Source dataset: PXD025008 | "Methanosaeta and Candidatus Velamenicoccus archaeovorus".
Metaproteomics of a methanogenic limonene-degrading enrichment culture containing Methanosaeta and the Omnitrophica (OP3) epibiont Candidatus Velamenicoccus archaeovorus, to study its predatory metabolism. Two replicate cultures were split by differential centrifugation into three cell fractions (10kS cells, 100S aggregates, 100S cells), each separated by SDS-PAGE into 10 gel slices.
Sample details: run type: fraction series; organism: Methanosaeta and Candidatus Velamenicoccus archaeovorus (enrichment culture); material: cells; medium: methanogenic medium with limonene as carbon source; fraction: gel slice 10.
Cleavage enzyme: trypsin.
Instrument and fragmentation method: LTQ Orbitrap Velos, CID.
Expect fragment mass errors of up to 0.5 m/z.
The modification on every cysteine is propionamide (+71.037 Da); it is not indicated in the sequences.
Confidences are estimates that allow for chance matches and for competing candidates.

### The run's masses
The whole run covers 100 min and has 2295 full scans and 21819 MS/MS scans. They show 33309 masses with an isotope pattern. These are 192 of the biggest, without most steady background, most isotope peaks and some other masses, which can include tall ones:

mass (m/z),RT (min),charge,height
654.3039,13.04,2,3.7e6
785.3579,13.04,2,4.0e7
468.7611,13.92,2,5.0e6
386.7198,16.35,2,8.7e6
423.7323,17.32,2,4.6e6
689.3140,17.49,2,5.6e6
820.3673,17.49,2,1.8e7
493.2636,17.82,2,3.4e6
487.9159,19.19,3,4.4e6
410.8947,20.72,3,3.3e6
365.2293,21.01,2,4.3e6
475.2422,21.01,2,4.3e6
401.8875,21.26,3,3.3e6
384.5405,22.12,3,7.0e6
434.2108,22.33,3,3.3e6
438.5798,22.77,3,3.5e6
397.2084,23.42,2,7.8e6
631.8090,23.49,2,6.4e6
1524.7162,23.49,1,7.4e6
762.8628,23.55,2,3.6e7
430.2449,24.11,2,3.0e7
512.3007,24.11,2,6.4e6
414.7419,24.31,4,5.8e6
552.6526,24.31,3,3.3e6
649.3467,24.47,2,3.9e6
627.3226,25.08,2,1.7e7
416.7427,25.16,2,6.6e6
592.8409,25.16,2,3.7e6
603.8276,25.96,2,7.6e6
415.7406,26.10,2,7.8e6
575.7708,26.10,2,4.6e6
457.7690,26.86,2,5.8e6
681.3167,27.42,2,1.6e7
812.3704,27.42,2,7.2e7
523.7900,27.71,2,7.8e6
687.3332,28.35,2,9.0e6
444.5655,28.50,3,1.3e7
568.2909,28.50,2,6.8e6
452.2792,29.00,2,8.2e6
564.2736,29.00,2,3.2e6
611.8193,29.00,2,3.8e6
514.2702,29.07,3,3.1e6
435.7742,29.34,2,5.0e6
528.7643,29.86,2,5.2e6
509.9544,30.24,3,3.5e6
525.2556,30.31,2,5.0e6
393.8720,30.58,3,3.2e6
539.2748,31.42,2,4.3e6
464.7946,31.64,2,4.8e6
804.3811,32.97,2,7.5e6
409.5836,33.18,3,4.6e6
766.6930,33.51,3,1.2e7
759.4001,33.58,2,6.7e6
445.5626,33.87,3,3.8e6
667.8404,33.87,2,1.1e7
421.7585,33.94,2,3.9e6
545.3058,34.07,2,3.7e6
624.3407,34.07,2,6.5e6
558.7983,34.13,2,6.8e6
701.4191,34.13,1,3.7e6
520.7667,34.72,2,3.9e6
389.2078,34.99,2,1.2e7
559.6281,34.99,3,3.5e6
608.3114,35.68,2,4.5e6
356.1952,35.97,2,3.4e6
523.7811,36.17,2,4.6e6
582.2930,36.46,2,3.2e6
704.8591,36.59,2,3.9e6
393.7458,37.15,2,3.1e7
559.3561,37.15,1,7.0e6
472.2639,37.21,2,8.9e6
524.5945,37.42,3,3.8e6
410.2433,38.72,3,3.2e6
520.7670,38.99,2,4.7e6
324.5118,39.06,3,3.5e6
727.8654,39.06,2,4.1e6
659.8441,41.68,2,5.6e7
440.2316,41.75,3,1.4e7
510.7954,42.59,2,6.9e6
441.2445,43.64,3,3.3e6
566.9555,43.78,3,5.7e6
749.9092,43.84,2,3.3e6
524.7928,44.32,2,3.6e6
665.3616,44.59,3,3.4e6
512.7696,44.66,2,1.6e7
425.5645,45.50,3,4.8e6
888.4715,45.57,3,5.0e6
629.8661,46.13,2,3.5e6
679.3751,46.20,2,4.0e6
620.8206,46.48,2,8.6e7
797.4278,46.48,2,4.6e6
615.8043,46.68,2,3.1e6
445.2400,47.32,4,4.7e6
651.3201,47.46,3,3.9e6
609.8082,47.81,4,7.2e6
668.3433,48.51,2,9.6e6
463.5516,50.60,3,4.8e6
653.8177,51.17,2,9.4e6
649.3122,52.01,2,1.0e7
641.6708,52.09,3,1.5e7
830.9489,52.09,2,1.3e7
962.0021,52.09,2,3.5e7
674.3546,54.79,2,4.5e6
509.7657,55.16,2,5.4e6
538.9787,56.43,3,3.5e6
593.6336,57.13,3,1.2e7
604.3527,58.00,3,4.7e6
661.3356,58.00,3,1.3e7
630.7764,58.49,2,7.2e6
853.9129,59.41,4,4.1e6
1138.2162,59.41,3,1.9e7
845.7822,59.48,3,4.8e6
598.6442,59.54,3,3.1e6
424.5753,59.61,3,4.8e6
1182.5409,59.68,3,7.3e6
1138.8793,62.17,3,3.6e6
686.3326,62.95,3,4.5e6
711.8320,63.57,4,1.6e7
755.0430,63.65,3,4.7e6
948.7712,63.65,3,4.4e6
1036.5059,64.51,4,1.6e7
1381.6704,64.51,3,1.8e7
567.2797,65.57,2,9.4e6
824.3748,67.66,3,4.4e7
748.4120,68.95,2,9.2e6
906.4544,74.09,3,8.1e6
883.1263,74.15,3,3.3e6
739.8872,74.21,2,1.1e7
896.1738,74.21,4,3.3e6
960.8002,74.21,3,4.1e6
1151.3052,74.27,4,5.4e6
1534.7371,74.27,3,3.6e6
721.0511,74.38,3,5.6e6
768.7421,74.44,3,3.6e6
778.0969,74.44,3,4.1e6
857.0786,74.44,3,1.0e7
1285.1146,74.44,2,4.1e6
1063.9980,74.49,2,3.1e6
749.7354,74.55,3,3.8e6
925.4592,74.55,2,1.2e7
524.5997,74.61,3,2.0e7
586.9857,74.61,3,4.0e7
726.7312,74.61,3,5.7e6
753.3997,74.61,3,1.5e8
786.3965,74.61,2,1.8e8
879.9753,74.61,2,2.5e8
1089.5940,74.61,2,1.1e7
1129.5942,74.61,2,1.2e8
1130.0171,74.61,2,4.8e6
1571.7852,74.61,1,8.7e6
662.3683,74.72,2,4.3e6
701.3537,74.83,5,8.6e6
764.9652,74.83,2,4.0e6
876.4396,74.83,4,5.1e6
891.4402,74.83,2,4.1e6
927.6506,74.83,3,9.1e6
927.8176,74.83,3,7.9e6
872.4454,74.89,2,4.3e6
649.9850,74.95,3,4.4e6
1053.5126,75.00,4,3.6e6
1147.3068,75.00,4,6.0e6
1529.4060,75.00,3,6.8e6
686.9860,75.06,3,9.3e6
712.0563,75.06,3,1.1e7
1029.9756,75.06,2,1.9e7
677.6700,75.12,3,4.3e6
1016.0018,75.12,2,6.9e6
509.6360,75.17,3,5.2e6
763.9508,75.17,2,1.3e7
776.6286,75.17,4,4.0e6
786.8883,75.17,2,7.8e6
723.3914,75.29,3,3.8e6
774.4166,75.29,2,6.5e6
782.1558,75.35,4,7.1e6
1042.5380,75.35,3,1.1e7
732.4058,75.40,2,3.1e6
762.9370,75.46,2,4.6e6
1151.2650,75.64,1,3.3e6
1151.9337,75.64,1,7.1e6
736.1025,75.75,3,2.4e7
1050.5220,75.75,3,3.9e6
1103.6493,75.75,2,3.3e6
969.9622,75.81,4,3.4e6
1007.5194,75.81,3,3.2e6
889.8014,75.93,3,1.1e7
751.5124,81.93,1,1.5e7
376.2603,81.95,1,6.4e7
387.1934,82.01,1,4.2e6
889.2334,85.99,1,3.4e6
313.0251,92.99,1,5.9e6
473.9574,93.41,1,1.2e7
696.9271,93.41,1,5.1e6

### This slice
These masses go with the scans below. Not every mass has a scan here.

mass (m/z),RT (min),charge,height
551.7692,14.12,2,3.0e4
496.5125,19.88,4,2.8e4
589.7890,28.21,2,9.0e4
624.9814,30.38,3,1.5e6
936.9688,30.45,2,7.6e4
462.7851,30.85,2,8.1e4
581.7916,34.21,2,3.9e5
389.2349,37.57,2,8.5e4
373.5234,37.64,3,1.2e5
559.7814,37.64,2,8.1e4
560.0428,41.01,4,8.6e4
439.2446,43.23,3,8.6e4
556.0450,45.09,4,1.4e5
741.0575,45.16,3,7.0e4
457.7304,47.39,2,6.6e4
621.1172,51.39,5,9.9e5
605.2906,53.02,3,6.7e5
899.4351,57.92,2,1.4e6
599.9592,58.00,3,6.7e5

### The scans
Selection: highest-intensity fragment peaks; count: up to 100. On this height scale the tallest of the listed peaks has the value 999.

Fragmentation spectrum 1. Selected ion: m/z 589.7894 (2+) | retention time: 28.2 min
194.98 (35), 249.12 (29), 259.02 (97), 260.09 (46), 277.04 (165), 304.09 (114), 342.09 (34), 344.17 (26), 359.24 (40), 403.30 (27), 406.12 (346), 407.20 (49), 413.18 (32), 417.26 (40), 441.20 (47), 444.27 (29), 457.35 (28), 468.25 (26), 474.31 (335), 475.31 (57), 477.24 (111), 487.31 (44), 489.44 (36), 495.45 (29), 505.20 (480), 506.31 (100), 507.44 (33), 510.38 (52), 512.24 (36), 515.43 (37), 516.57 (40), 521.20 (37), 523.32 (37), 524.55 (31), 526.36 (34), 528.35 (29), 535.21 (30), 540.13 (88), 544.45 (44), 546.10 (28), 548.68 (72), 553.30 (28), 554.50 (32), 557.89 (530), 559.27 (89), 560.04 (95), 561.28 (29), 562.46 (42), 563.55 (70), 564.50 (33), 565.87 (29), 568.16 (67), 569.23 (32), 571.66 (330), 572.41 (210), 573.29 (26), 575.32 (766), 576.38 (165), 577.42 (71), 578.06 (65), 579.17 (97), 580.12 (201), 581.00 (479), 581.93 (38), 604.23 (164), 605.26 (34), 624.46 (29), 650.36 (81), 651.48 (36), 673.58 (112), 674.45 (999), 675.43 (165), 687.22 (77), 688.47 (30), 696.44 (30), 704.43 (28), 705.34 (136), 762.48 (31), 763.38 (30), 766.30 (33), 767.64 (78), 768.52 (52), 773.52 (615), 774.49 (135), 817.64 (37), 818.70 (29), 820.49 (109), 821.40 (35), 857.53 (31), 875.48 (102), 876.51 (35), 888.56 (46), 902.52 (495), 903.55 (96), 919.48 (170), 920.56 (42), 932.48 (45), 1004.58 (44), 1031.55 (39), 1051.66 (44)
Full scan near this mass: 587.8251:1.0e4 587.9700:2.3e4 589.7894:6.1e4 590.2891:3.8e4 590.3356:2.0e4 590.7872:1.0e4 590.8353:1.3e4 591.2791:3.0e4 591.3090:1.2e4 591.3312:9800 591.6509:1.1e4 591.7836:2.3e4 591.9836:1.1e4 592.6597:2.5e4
Peptide candidates:
1. M[+15.9949]EEVVTGIER	firm, 99%
Matched peaks: a2 (249.12), b2-H2O (259.02), b2 (277.04), y2 (304.09), b3 (406.12), b3+i (407.20), y3 (417.26), y4 (474.31), y4+i (475.31), a4 (477.24), b4 (505.20), b4+i (506.31), y5 (575.32), y5+i (576.38), p-H2O²⁺ (581.00), b5 (604.23), b5+i (605.26), y6 (674.45), y6+i (675.43), b6 (705.34), b7 (762.48), y7 (773.52), y7+i (774.49), b8 (875.48), b8+i (876.51), y8 (902.52), y8+i (903.55), b9 (1004.58), y9 (1031.55)

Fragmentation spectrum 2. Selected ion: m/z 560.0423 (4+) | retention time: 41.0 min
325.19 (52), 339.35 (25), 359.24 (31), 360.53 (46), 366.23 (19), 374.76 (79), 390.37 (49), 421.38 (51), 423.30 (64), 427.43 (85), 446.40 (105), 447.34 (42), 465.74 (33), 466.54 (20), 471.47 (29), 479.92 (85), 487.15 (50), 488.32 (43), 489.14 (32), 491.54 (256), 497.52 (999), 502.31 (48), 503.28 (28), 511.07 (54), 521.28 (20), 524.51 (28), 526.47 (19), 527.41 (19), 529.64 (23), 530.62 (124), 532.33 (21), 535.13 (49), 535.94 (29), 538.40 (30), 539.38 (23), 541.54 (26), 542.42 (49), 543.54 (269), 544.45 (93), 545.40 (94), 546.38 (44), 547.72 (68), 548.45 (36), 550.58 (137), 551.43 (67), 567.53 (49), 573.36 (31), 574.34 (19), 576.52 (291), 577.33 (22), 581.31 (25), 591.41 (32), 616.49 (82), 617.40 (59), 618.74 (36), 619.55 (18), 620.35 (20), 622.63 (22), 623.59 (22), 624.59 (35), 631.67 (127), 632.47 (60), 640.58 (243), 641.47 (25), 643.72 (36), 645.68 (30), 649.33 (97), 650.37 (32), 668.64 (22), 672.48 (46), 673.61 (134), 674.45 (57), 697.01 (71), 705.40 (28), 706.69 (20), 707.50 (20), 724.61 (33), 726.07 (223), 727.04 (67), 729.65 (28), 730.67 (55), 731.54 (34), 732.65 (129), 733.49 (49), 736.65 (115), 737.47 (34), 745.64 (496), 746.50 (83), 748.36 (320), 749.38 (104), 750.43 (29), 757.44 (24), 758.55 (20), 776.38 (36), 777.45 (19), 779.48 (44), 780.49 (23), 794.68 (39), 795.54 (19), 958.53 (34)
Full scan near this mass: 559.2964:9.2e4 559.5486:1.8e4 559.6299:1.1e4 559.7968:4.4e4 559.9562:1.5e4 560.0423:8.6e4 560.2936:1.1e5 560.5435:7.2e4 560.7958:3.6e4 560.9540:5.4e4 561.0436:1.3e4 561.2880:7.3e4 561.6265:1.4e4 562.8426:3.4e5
Peptide candidates:
1. KNMM[+15.9949]QVPLQGTTIPHDVVGR	fair, 65%
2. KNM[+15.9949]MQVPLQGTTIPHDVVGR	speculative, 30%
The peaks do not settle the modification site.
Matched peaks under the best match: y12³⁺ (427.43), b8²⁺ (479.92), y14³⁺ or y9²⁺ (497.52), b4 (521.28), y15³⁺ (530.62), y5 (545.40), y5+i (546.38), y11²⁺ (576.52), y12²⁺ (640.58), b5 (649.33), b5+i (650.37), b12²⁺ (673.61), y14-H2O²⁺ (736.65), y14²⁺ (745.64), b6 (748.36), b6+i (749.38), y7 (779.48), y7+i (780.49), b8 (958.53)

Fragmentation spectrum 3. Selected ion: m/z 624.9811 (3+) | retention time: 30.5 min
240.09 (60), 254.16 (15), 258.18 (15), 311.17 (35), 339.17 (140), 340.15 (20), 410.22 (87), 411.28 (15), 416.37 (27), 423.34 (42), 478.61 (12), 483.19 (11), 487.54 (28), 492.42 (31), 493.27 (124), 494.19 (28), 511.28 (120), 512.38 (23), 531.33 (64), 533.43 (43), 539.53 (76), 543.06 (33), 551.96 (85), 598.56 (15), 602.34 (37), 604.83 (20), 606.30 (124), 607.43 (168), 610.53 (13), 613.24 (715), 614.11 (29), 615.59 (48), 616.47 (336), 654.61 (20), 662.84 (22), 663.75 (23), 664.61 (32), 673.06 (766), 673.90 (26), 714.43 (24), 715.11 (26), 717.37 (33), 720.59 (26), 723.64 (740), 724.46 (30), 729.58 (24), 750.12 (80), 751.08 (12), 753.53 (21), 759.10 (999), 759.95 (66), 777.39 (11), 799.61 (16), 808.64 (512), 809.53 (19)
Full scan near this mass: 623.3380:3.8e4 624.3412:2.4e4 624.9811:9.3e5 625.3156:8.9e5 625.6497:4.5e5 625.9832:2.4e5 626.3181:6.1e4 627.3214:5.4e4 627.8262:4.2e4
Peptide candidates:
1. EQVATLEEQKDADLQR	firm, 99%
Matched peaks: b2-H2O (240.09), b3-H2O (339.17), b4-H2O (410.22), b4-H2O+i (411.28), y3 (416.37), y8²⁺ (487.54), b5-H2O (511.28), b5-H2O+i (512.38), y4 (531.33), y9²⁺ (551.96), y5 (602.34), y10-H2O²⁺ (607.43), y10²⁺ (616.47), y11²⁺ (673.06), y6 (717.37), y12²⁺ (723.64), b13²⁺ (729.58), y13-H2O²⁺ (750.12), y13²⁺ (759.10), y14²⁺ (808.64)

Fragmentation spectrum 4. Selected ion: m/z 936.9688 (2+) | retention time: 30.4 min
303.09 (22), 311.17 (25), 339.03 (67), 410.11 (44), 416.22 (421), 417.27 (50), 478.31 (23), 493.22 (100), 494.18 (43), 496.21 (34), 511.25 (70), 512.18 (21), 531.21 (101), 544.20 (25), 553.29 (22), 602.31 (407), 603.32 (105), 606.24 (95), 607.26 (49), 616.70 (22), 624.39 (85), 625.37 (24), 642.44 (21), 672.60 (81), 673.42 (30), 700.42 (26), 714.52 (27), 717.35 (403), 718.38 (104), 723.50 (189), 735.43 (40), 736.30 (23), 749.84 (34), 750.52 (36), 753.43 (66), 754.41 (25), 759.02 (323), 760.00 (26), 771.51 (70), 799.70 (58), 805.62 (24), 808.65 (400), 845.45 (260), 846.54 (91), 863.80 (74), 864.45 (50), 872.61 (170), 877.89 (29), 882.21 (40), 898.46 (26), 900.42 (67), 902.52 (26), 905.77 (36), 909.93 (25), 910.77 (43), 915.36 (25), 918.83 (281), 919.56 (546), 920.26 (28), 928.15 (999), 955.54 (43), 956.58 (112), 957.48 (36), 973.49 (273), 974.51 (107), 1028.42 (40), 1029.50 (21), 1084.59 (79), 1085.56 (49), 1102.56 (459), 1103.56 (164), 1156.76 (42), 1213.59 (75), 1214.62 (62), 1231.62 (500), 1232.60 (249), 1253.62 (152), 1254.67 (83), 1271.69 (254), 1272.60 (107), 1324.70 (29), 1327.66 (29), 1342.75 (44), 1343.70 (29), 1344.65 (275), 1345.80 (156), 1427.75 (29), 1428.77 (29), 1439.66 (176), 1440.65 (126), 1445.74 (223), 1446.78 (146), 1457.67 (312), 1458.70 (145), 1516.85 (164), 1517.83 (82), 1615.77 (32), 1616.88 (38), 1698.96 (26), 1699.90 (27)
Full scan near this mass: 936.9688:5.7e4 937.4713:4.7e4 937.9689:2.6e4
Same neutral mass as scan 3, in a different charge state and at about the same time. Shared peaks include scan 3's y3, y4, y5, y6, y12²⁺, y13²⁺ and y14²⁺.
Peptide candidates:
1. EQVATLEEQKDADLQR	firm, 99%
Matched peaks: y2 (303.09), b4-H2O (410.11), y3 (416.22), y3+i (417.27), b5-H2O (511.25), y4 (531.21), y5 (602.31), y5+i (603.32), b6-H2O (624.39), b6 (642.44), y6-NH3 (700.42), y6 (717.35), y6+i (718.38), y12²⁺ (723.50), b7-H2O (753.43), y13²⁺ (759.02), b7 (771.51), y14²⁺ (808.65), y7 (845.45), y7+i (846.54), y15²⁺ (872.61), b8 (900.42), p-H2O²⁺ (928.15), y8-H2O (955.54), y8-NH3 (956.58), y8-NH3+i (957.48), y8 (973.49), y8+i (974.51), b9 (1028.42), b9+i (1029.50), y9-H2O (1084.59), y9 (1102.56), y9+i (1103.56), y10-H2O (1213.59), y10 (1231.62), y10+i (1232.60), b11-H2O (1253.62), b11-H2O+i (1254.67), b11 (1271.69), b11+i (1272.60), b12-H2O (1324.70), y11-NH3 (1327.66), b12 (1342.75), b12+i (1343.70), y11 (1344.65), y11+i (1345.80), y12-H2O (1427.75), y12-NH3 (1428.77), b13-H2O (1439.66), y12 (1445.74), y12+i (1446.78), b13 (1457.67), b13+i (1458.70), y13 (1516.85), y13+i (1517.83), y14 (1615.77), y14+i (1616.88), b15 (1698.96), b15+i (1699.90)

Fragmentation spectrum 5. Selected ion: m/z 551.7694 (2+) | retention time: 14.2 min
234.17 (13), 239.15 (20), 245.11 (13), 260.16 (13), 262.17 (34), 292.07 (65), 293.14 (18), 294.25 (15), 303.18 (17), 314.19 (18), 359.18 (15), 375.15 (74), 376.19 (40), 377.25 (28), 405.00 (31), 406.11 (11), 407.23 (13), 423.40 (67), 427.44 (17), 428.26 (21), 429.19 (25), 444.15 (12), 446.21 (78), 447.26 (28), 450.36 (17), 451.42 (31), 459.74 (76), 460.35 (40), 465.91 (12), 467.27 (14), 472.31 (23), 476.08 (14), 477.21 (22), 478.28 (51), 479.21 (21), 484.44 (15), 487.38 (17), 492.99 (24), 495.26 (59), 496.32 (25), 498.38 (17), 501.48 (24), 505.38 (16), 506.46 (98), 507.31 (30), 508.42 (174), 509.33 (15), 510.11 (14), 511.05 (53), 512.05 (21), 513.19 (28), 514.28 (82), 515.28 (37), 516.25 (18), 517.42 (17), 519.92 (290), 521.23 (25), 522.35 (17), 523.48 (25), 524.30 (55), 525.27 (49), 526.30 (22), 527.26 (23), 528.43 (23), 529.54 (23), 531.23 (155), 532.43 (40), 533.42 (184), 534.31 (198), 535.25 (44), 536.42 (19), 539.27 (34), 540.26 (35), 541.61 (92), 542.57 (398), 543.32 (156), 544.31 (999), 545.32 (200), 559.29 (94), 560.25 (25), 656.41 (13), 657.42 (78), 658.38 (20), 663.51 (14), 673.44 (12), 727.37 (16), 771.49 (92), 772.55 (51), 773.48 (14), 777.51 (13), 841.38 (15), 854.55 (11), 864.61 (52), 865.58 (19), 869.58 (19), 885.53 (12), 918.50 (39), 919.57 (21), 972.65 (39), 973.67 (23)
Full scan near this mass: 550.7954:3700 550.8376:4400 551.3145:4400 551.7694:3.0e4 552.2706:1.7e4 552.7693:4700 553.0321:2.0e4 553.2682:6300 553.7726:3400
Peptide candidates:
1. SPM[+15.9949]NIPAGGSR	firm, 99%
Matched peaks: y2 (262.17), y4 (376.19), b4-H2O (428.26), b4 (446.21), y10²⁺ (508.42), y6-NH3 (527.26), a5 (531.23), p-H2O²⁺ (542.57), y6 (544.31), y6+i (545.32), b5 (559.29), b5+i (560.25), y7 (657.42), y7+i (658.38), y8 (771.49), y8+i (772.55), y9 (918.50), y9+i (919.57)

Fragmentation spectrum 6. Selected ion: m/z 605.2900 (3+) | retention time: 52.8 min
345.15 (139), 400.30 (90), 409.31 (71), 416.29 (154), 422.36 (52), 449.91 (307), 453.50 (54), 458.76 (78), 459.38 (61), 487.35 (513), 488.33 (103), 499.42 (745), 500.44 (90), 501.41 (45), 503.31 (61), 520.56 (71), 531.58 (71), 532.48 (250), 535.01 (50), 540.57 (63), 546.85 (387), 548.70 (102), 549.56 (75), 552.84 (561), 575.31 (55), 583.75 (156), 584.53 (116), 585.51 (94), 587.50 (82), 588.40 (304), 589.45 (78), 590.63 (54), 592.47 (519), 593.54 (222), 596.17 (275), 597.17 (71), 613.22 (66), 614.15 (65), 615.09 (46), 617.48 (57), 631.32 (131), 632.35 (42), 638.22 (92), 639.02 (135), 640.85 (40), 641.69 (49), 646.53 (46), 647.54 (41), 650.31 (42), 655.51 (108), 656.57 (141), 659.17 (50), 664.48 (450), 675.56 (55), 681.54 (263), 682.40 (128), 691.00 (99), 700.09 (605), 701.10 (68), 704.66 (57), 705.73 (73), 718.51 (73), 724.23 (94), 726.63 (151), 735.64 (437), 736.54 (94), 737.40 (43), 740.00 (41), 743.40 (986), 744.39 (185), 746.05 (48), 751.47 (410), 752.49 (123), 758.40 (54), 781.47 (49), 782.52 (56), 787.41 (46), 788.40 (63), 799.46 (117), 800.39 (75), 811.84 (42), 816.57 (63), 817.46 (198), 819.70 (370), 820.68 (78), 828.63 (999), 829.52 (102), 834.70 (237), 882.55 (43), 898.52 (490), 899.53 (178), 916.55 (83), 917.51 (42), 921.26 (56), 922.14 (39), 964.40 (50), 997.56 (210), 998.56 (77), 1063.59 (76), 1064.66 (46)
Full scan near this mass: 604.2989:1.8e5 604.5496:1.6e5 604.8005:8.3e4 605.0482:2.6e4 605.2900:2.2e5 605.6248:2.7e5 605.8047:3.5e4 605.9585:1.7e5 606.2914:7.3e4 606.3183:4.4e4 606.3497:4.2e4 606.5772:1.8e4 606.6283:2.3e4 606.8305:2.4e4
Peptide candidates:
1. SAWASQSVVM[+15.9949]YTPGWK	firm, 99%
Matched peaks: b3 (345.15), b8-H2O²⁺ (400.30), b4 (416.29), b9-H2O²⁺ or y7²⁺ (449.91), y4 (487.35), y4+i (488.33), y8²⁺ (499.42), b5 (503.31), b10²⁺ (532.48), y5 (588.40), y5+i (589.45), y10²⁺ (592.47), b6 (631.32), b6+i (632.35), b12-H2O²⁺ (655.51), y11²⁺ (656.57), b12²⁺ (664.48), y12²⁺ (700.09), y13-H2O²⁺ (726.63), y13²⁺ (735.64), y6 (751.47), y6+i (752.49), b8-H2O (799.46), b8 (817.46), y14²⁺ (828.63), b15²⁺ (834.70), y7 (898.52), y7+i (899.53), b9 (916.55), b9+i (917.51), y8 (997.56), y8+i (998.56), b10 (1063.59), b10+i (1064.66)

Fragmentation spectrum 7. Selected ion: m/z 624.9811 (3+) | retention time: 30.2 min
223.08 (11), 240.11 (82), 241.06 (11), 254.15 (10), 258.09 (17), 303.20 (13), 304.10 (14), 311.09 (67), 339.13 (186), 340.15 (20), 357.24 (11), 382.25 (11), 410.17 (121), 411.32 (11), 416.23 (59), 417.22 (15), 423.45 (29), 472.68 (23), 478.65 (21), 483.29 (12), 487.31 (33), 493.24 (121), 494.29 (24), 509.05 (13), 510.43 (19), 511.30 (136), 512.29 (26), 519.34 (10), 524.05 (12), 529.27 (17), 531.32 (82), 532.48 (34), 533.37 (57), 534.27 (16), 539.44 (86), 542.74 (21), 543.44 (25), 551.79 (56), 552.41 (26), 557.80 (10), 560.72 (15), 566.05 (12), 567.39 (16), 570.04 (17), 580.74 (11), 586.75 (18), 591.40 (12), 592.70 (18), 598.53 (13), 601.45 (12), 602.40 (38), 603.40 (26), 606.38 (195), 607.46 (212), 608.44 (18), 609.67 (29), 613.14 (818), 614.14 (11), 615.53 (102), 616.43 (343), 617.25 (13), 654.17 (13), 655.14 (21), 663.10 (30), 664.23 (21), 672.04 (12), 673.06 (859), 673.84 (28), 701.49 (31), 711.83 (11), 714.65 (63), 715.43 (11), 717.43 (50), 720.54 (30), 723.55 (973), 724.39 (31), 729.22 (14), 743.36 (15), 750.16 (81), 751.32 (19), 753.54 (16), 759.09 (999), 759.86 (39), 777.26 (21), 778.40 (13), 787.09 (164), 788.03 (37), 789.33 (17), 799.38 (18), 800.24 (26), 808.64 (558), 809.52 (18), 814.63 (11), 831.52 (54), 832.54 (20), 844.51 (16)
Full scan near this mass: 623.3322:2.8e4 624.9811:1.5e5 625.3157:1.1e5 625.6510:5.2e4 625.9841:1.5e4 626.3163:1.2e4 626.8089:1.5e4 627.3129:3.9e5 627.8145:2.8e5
Same precursor as scan 3 and at about the same time. Recurring here: scan 3's y6, y8²⁺, y9²⁺, y10²⁺, y11²⁺, y12²⁺, y13²⁺ and y14²⁺.
Peptide candidates:
1. EQVATLEEQKDADLQR	firm, 99%
Matched peaks: b2-H2O (240.11), b3-H2O (339.13), b4-H2O (410.17), b4-H2O+i (411.32), y3 (416.23), y3+i (417.22), y8²⁺ (487.31), b5-H2O (511.30), y4 (531.32), y4+i (532.48), y14³⁺ (539.44), y9²⁺ (551.79), y5 (602.40), y10-H2O²⁺ (607.46), y10²⁺ (616.43), y11²⁺ (673.06), y6 (717.43), y12²⁺ (723.55), y13-H2O²⁺ (750.16), y13²⁺ (759.09), y14²⁺ (808.64)

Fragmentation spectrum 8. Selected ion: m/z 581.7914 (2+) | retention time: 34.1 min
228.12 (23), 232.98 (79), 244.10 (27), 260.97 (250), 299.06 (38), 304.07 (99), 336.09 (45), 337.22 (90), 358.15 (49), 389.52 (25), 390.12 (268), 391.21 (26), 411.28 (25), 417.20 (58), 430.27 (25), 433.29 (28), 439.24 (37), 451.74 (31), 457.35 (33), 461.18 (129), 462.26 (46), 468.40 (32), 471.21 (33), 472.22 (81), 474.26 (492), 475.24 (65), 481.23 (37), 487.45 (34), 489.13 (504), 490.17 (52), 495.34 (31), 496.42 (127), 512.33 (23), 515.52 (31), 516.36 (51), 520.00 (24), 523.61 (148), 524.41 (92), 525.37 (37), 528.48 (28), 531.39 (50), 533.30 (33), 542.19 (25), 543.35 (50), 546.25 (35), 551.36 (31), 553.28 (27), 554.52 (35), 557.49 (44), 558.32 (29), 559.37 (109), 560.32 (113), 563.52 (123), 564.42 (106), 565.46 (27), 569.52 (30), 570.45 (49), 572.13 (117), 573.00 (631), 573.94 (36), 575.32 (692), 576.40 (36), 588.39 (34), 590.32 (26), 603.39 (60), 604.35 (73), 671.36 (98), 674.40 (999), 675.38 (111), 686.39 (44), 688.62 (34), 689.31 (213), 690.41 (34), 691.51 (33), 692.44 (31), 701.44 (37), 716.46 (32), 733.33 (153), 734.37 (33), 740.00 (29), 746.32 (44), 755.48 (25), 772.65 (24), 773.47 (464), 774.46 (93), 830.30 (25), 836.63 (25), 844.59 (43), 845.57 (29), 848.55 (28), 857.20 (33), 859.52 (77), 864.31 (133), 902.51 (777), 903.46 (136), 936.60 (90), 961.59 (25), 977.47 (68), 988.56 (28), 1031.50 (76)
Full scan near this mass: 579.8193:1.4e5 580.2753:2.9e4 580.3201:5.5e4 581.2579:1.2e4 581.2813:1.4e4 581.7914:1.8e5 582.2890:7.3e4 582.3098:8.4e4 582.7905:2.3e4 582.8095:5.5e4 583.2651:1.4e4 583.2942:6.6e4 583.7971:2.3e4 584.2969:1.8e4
Compared with scan 1, this peptide measures about 16.00 Da lighter. Shared peaks include that scan's y2, y3, y4, y5, y6, y7, y8 and y9. Shifted by that mass: that scan's b2 to 260.97, b3 to 390.12, b4 to 489.13, b6 to 689.31, b7 to 746.32.
Peptide candidates:
1. MEEVVTGIER	firm, 99%
Matched peaks: b2 (260.97), y2 (304.07), b3 (390.12), b3+i (391.21), y3 (417.20), a4 (461.18), b4-H2O (471.21), y4 (474.26), y4+i (475.24), b4 (489.13), b4+i (490.17), a5 (560.32), p-H2O²⁺ (573.00), y5 (575.32), y5+i (576.40), b6-H2O (671.36), y6 (674.40), y6+i (675.38), b6 (689.31), b6+i (690.41), b7 (746.32), y7-H2O (755.48), y7 (773.47), y7+i (774.46), y8 (902.51), y8+i (903.46), y9 (1031.50)

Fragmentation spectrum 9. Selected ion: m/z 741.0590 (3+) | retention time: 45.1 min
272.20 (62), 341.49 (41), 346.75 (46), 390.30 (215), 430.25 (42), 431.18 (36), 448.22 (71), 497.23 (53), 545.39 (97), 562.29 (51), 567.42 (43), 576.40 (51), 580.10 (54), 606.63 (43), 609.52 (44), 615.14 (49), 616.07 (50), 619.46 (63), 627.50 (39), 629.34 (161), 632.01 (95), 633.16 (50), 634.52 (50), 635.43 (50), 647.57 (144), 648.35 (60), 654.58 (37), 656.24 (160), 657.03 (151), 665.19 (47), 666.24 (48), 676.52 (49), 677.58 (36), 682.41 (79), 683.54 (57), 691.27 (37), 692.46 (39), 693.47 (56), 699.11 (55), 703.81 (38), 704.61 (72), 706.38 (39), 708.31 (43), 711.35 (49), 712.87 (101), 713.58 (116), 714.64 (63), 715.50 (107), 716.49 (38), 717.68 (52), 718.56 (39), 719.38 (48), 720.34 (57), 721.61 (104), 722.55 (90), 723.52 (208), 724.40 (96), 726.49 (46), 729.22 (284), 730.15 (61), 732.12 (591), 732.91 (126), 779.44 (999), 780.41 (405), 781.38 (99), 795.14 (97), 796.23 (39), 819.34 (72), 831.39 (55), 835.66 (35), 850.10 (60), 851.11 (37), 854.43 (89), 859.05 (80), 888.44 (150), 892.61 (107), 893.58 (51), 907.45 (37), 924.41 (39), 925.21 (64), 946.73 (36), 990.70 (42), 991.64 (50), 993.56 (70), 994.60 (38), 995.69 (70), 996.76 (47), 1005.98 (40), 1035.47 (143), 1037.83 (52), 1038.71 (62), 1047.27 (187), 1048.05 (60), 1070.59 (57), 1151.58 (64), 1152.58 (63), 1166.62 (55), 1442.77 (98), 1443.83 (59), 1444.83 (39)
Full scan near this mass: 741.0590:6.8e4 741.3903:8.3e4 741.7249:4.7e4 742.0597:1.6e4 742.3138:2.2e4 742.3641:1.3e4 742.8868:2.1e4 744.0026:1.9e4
Peptide candidates:
1. KNMMQVPLQGTTIPHDVVGR	firm, 99%
Matched peaks: y7²⁺ (390.30), y4 (430.25), y5 (545.39), y11²⁺ (576.40), y6 (682.41), b13-H2O²⁺ (712.87), b6 (732.12), y7 (779.44), y7+i (780.41), y15²⁺ (795.14), y16²⁺ (859.05), y8 (892.61), y8+i (893.58), y9 (993.56), y9+i (994.60), b18²⁺ (995.69), y19²⁺ (1047.27), b9 (1070.59), y11 (1151.58), b13 (1442.77), b13+i (1443.83)

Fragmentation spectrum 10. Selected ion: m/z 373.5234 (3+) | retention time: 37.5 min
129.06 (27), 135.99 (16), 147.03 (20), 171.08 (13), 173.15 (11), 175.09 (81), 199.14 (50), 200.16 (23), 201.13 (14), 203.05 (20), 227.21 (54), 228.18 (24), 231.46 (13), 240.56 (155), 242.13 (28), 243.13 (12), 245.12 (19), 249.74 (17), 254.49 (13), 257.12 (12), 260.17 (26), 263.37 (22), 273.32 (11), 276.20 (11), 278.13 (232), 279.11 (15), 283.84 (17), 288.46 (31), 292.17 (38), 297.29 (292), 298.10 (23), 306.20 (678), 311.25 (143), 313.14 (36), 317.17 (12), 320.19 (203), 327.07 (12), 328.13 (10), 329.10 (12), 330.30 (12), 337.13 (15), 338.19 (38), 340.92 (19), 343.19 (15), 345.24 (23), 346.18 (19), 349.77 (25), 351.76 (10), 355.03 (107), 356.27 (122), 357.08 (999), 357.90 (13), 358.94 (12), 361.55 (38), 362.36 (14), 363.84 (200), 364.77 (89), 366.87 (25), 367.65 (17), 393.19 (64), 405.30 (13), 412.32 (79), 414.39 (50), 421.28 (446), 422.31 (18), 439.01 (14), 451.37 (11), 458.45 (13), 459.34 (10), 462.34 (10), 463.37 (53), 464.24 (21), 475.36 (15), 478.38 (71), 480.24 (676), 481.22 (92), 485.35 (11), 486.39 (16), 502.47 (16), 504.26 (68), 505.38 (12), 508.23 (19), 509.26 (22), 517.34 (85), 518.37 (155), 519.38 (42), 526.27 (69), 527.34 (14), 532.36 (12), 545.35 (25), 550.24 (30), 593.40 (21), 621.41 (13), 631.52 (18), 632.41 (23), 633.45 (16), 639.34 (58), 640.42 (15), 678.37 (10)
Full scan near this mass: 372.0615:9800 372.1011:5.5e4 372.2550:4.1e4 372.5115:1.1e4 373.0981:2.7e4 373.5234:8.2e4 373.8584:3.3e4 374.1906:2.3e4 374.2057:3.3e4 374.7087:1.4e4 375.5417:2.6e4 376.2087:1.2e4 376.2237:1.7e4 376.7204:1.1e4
Peptide candidates:
1. YKFSISDMK	firm, 99%
Matched peaks: y1-H2O (129.06), y4²⁺ (240.56), y2-H2O (260.17), y2 (278.13), b2 (292.17), y5²⁺ (297.29), b5-H2O²⁺ (311.25), b5²⁺ (320.19), b6²⁺ (363.84), y3 (393.19), y7²⁺ (414.39), b7²⁺ (421.28), y4 (480.24), y4+i (481.22), b4 (526.27), b4+i (527.34), y5 (593.40), b5 (639.34), b5+i (640.42)

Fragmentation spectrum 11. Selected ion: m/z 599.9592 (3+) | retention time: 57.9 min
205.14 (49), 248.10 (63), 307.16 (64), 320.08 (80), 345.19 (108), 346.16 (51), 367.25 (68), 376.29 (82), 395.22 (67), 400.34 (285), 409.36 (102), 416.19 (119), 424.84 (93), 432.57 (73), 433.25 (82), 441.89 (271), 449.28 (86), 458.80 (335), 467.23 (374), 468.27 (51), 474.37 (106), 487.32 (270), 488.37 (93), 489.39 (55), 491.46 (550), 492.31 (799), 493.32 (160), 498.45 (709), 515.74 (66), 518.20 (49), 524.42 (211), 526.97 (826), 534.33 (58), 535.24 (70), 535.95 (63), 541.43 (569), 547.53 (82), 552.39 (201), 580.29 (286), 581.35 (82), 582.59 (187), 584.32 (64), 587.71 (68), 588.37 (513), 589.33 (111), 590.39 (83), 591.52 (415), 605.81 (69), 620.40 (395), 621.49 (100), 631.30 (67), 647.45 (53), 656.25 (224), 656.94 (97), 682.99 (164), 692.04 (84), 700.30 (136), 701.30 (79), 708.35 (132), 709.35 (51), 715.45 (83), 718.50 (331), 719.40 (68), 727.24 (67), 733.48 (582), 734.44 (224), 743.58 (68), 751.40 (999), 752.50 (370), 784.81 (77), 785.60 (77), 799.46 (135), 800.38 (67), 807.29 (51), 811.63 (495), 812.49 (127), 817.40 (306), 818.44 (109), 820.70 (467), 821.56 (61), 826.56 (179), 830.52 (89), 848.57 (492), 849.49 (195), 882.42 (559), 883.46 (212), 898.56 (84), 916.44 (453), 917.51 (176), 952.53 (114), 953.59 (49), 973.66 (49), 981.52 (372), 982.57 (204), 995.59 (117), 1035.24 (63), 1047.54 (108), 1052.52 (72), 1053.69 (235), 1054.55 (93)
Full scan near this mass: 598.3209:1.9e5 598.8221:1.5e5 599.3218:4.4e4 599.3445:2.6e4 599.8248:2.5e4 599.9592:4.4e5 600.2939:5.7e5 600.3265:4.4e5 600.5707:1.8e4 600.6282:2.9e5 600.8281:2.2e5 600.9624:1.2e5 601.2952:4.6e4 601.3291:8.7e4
Compared with scan 6, the neutral mass is about 15.99 Da lighter. Recurring here: that scan's b3, b4, b6, b8, b9, y4, y5 and y6. Shifted by that mass, divided by the ion's charge: that scan's b10 to 1047.54, b10²⁺ to 524.42, b12²⁺ to 656.25, b15²⁺ to 826.56, y7 to 882.42.
Peptide candidates:
1. SAWASQSVVMYTPGWK	firm, 99%
Matched peaks: b3 (345.19), y6²⁺ (376.29), b8-H2O²⁺ (400.34), b8²⁺ (409.36), b4 (416.19), y7²⁺ (441.89), b9²⁺ (458.80), y4 (487.32), y4+i (488.37), y8²⁺ (491.46), b10²⁺ (524.42), y10²⁺ (584.32), y5 (588.37), y5+i (589.33), b11²⁺ (605.81), b6 (631.30), b12-H2O²⁺ (647.45), b12²⁺ (656.25), y12-H2O²⁺ (682.99), y12²⁺ (692.04), b7-H2O (700.30), b14²⁺ (733.48), y6 (751.40), y6+i (752.50), b8 (817.40), b8+i (818.44), y14²⁺ (820.70), b15²⁺ (826.56), y7 (882.42), y7+i (883.46), b9 (916.44), b9+i (917.51), y8 (981.52), y8+i (982.57), b10 (1047.54)

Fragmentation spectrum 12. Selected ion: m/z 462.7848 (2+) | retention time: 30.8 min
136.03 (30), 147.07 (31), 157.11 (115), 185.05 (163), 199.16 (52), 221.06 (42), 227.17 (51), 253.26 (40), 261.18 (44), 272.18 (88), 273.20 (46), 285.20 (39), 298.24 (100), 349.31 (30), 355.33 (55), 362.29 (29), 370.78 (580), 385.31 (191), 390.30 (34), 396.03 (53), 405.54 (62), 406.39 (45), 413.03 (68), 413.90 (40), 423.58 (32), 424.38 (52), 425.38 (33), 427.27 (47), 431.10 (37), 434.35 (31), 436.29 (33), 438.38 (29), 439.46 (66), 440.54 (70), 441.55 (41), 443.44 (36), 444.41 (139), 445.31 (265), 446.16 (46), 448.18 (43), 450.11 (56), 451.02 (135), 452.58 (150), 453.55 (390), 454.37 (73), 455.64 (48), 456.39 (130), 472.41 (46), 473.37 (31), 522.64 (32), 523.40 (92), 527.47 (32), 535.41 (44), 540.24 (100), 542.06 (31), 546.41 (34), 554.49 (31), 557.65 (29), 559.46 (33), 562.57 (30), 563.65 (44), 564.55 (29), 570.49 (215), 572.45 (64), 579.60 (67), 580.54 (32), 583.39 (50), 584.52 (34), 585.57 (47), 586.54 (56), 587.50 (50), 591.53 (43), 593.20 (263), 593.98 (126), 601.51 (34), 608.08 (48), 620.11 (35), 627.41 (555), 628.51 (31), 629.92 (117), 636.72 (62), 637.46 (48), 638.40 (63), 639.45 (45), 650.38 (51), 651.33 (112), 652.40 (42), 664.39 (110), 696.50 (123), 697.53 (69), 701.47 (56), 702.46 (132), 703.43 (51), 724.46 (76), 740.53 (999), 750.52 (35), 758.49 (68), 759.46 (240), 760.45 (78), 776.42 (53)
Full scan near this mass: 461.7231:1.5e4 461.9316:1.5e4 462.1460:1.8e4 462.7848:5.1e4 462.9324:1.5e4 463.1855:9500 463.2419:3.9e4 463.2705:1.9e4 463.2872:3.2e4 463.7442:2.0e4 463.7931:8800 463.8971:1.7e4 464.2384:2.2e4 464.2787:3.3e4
Peptide candidates:
1. AILGNAPIR	firm, 99%
Matched peaks: y1-H2O or a2 (157.11), b2 (185.05), b3 (298.24), b4 (355.33), y7²⁺ (370.78), y3 (385.31), p-H2O²⁺ (453.55), y4 (456.39), b6-NH3 (523.40), b6 (540.24), y5 (570.49), y6 (627.41), y6+i (628.51), b7 (637.46), y7 (740.53), b8 (750.52)

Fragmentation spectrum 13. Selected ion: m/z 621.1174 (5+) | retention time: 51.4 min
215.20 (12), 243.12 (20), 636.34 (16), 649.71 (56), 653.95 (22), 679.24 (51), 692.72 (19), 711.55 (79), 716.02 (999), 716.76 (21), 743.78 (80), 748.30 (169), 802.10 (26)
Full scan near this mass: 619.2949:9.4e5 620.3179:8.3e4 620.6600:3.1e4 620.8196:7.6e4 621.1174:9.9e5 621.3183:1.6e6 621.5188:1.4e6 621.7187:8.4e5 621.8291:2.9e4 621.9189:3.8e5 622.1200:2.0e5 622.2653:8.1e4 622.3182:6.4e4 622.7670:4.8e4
Peptide candidates:
1. LEFTAHGASIEGPDKSTVYSHPEGVVVFK	tentative, 60%
Matched peaks: b2 (243.12), y18³⁺ (649.71), b21³⁺ (743.78), y23³⁺ (802.10)

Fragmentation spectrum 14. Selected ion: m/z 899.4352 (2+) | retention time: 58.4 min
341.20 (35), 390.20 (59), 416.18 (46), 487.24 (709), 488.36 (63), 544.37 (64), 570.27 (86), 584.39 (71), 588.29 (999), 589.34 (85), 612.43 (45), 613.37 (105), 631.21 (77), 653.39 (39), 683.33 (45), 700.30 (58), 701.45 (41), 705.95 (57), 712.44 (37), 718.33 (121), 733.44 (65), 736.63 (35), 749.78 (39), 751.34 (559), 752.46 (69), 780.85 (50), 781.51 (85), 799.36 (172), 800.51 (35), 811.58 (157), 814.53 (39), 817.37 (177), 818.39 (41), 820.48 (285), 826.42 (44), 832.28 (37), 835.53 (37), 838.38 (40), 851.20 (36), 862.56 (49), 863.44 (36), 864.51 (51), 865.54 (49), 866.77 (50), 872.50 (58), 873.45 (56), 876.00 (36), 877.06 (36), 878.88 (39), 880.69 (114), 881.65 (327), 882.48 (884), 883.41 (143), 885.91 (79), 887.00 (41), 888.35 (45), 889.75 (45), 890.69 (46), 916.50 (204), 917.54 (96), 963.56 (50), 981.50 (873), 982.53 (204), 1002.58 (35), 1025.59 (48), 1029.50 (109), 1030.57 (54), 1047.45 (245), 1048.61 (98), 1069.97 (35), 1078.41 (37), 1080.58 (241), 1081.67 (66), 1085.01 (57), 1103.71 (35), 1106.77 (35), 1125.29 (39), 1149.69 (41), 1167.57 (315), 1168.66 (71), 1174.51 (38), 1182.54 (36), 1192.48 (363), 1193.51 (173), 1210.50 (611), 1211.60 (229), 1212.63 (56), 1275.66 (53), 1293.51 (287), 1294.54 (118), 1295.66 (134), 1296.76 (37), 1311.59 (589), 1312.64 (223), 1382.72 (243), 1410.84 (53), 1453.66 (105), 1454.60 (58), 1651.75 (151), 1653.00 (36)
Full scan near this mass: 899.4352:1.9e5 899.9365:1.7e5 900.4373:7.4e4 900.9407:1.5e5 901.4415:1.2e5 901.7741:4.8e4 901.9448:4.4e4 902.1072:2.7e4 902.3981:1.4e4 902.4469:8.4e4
Same neutral mass as scan 11, at another charge and at about the same time. Shared peaks include that scan's b10, y4, y5, y6, y7, y8, y10²⁺ and y14²⁺.
Peptide candidates:
1. SAWASQSVVMYTPGWK	firm, 99%
Matched peaks: y3 (390.20), b4 (416.18), y4 (487.24), y4+i (488.36), y5-H2O (570.27), y10²⁺ (584.39), y5 (588.29), y5+i (589.34), b6-H2O (613.37), b6 (631.21), b7-H2O (700.30), b7 (718.33), y6-H2O (733.44), y6 (751.34), y6+i (752.46), b8-H2O (799.36), b8-H2O+i (800.51), y14-H2O²⁺ (811.58), b8 (817.37), b8+i (818.39), y14²⁺ (820.48), y7 (882.48), y7+i (883.41), b9 (916.50), b9+i (917.54), y8 (981.50), y8+i (982.53), b10-H2O (1029.50), b10 (1047.45), b10+i (1048.61), y9 (1080.58), y9+i (1081.67), y10 (1167.57), y10+i (1168.66), a11 (1182.54), b11-H2O (1192.48), b11 (1210.50), b11+i (1211.60), b12-H2O (1293.51), y11 (1295.66), y11+i (1296.76), b12 (1311.59), b12+i (1312.64), y12 (1382.72), y13 (1453.66), y13+i (1454.60), b15 (1651.75)

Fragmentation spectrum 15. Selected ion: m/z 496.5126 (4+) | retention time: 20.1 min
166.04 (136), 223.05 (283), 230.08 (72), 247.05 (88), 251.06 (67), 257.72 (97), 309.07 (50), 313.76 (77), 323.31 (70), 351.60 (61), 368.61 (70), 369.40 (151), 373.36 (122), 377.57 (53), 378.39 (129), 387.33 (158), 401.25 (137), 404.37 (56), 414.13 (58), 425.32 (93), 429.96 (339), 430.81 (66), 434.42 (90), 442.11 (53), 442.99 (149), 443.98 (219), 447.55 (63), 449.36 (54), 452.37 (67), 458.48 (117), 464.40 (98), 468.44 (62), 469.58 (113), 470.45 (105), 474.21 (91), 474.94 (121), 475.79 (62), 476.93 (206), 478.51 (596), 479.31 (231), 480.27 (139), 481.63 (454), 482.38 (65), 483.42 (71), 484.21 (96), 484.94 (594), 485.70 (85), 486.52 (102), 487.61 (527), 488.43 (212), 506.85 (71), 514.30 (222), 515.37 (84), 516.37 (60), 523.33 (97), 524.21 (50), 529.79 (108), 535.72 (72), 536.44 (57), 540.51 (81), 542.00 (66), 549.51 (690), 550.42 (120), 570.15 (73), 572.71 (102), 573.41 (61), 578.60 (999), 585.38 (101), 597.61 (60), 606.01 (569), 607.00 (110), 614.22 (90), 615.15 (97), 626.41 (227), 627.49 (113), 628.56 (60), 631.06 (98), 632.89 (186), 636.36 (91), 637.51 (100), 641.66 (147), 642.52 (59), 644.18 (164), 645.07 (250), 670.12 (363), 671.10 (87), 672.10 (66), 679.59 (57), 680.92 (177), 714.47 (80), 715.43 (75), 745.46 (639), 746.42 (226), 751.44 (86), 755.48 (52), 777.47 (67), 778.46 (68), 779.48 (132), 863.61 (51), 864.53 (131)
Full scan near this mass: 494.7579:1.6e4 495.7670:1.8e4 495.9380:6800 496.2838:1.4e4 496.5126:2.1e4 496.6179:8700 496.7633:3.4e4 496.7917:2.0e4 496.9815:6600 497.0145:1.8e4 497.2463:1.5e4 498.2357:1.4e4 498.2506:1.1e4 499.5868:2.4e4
Peptide candidates:
1. SYKEHGAILTEQPKPER	firm, 99%
Matched peaks: a2 (223.05), b2 (251.06), b7²⁺ (387.33), y3 (401.25), b8²⁺ (443.98), y9²⁺ (549.51), y15³⁺ (578.60), y10²⁺ (606.01), y5 (626.41), y5+i (627.49), y11²⁺ (641.66), y12²⁺ (670.12), b12²⁺ (679.59)

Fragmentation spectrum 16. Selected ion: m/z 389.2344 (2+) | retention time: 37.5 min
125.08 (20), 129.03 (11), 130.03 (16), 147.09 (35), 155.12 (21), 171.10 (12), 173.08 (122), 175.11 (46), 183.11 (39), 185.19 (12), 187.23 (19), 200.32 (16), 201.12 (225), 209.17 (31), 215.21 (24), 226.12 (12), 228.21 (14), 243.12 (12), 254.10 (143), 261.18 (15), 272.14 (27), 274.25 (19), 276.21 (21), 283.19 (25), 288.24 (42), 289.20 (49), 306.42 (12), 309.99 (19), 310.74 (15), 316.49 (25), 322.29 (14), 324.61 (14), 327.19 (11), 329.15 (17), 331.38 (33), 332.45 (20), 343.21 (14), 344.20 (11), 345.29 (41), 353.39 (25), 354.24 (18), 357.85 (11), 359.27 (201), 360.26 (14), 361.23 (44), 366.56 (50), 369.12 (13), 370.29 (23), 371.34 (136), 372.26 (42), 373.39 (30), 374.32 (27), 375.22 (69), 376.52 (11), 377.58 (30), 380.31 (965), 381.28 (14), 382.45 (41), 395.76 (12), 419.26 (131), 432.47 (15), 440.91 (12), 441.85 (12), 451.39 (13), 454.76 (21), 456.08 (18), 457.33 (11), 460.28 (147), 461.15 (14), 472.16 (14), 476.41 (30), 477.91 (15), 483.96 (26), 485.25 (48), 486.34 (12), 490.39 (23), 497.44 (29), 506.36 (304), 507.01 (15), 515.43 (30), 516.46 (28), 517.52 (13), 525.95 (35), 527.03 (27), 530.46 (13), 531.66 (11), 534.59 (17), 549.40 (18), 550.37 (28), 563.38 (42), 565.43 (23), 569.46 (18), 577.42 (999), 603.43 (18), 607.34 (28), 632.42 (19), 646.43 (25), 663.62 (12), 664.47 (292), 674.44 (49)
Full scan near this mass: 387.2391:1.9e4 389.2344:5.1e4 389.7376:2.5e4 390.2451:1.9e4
Peptide candidates:
1. LSAFALR	firm, 99%
Matched peaks: a2 (173.08), y1 (175.11), b2-H2O (183.11), b2 (201.12), b3-H2O (254.10), b3 (272.14), y2 (288.24), y3 (359.27), y3+i (360.26), p-H2O²⁺ (380.31), b4 (419.26), b5 (490.39), y4 (506.36), y5 (577.42), y6-H2O (646.43), y6 (664.47)

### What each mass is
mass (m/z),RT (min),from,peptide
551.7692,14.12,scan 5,SPM[+15.9949]NIPAGGSR
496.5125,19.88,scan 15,SYKEHGAILTEQPKPER
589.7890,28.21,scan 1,M[+15.9949]EEVVTGIER
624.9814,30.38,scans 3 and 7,EQVATLEEQKDADLQR
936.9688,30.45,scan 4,EQVATLEEQKDADLQR
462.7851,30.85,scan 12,AILGNAPIR
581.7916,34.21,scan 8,MEEVVTGIER
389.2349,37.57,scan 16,LSAFALR
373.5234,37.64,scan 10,YKFSISDMK
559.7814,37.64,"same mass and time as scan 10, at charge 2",YKFSISDMK
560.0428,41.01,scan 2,KNMM[+15.9949]QVPLQGTTIPHDVVGR (site uncertain)
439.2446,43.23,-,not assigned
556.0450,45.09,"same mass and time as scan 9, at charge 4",KNMMQVPLQGTTIPHDVVGR
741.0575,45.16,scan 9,KNMMQVPLQGTTIPHDVVGR
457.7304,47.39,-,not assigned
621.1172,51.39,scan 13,LEFTAHGASIEGPDKSTVYSHPEGVVVFK (uncertain)
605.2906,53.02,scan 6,SAWASQSVVM[+15.9949]YTPGWK
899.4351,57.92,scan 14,SAWASQSVVMYTPGWK
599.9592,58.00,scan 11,SAWASQSVVMYTPGWK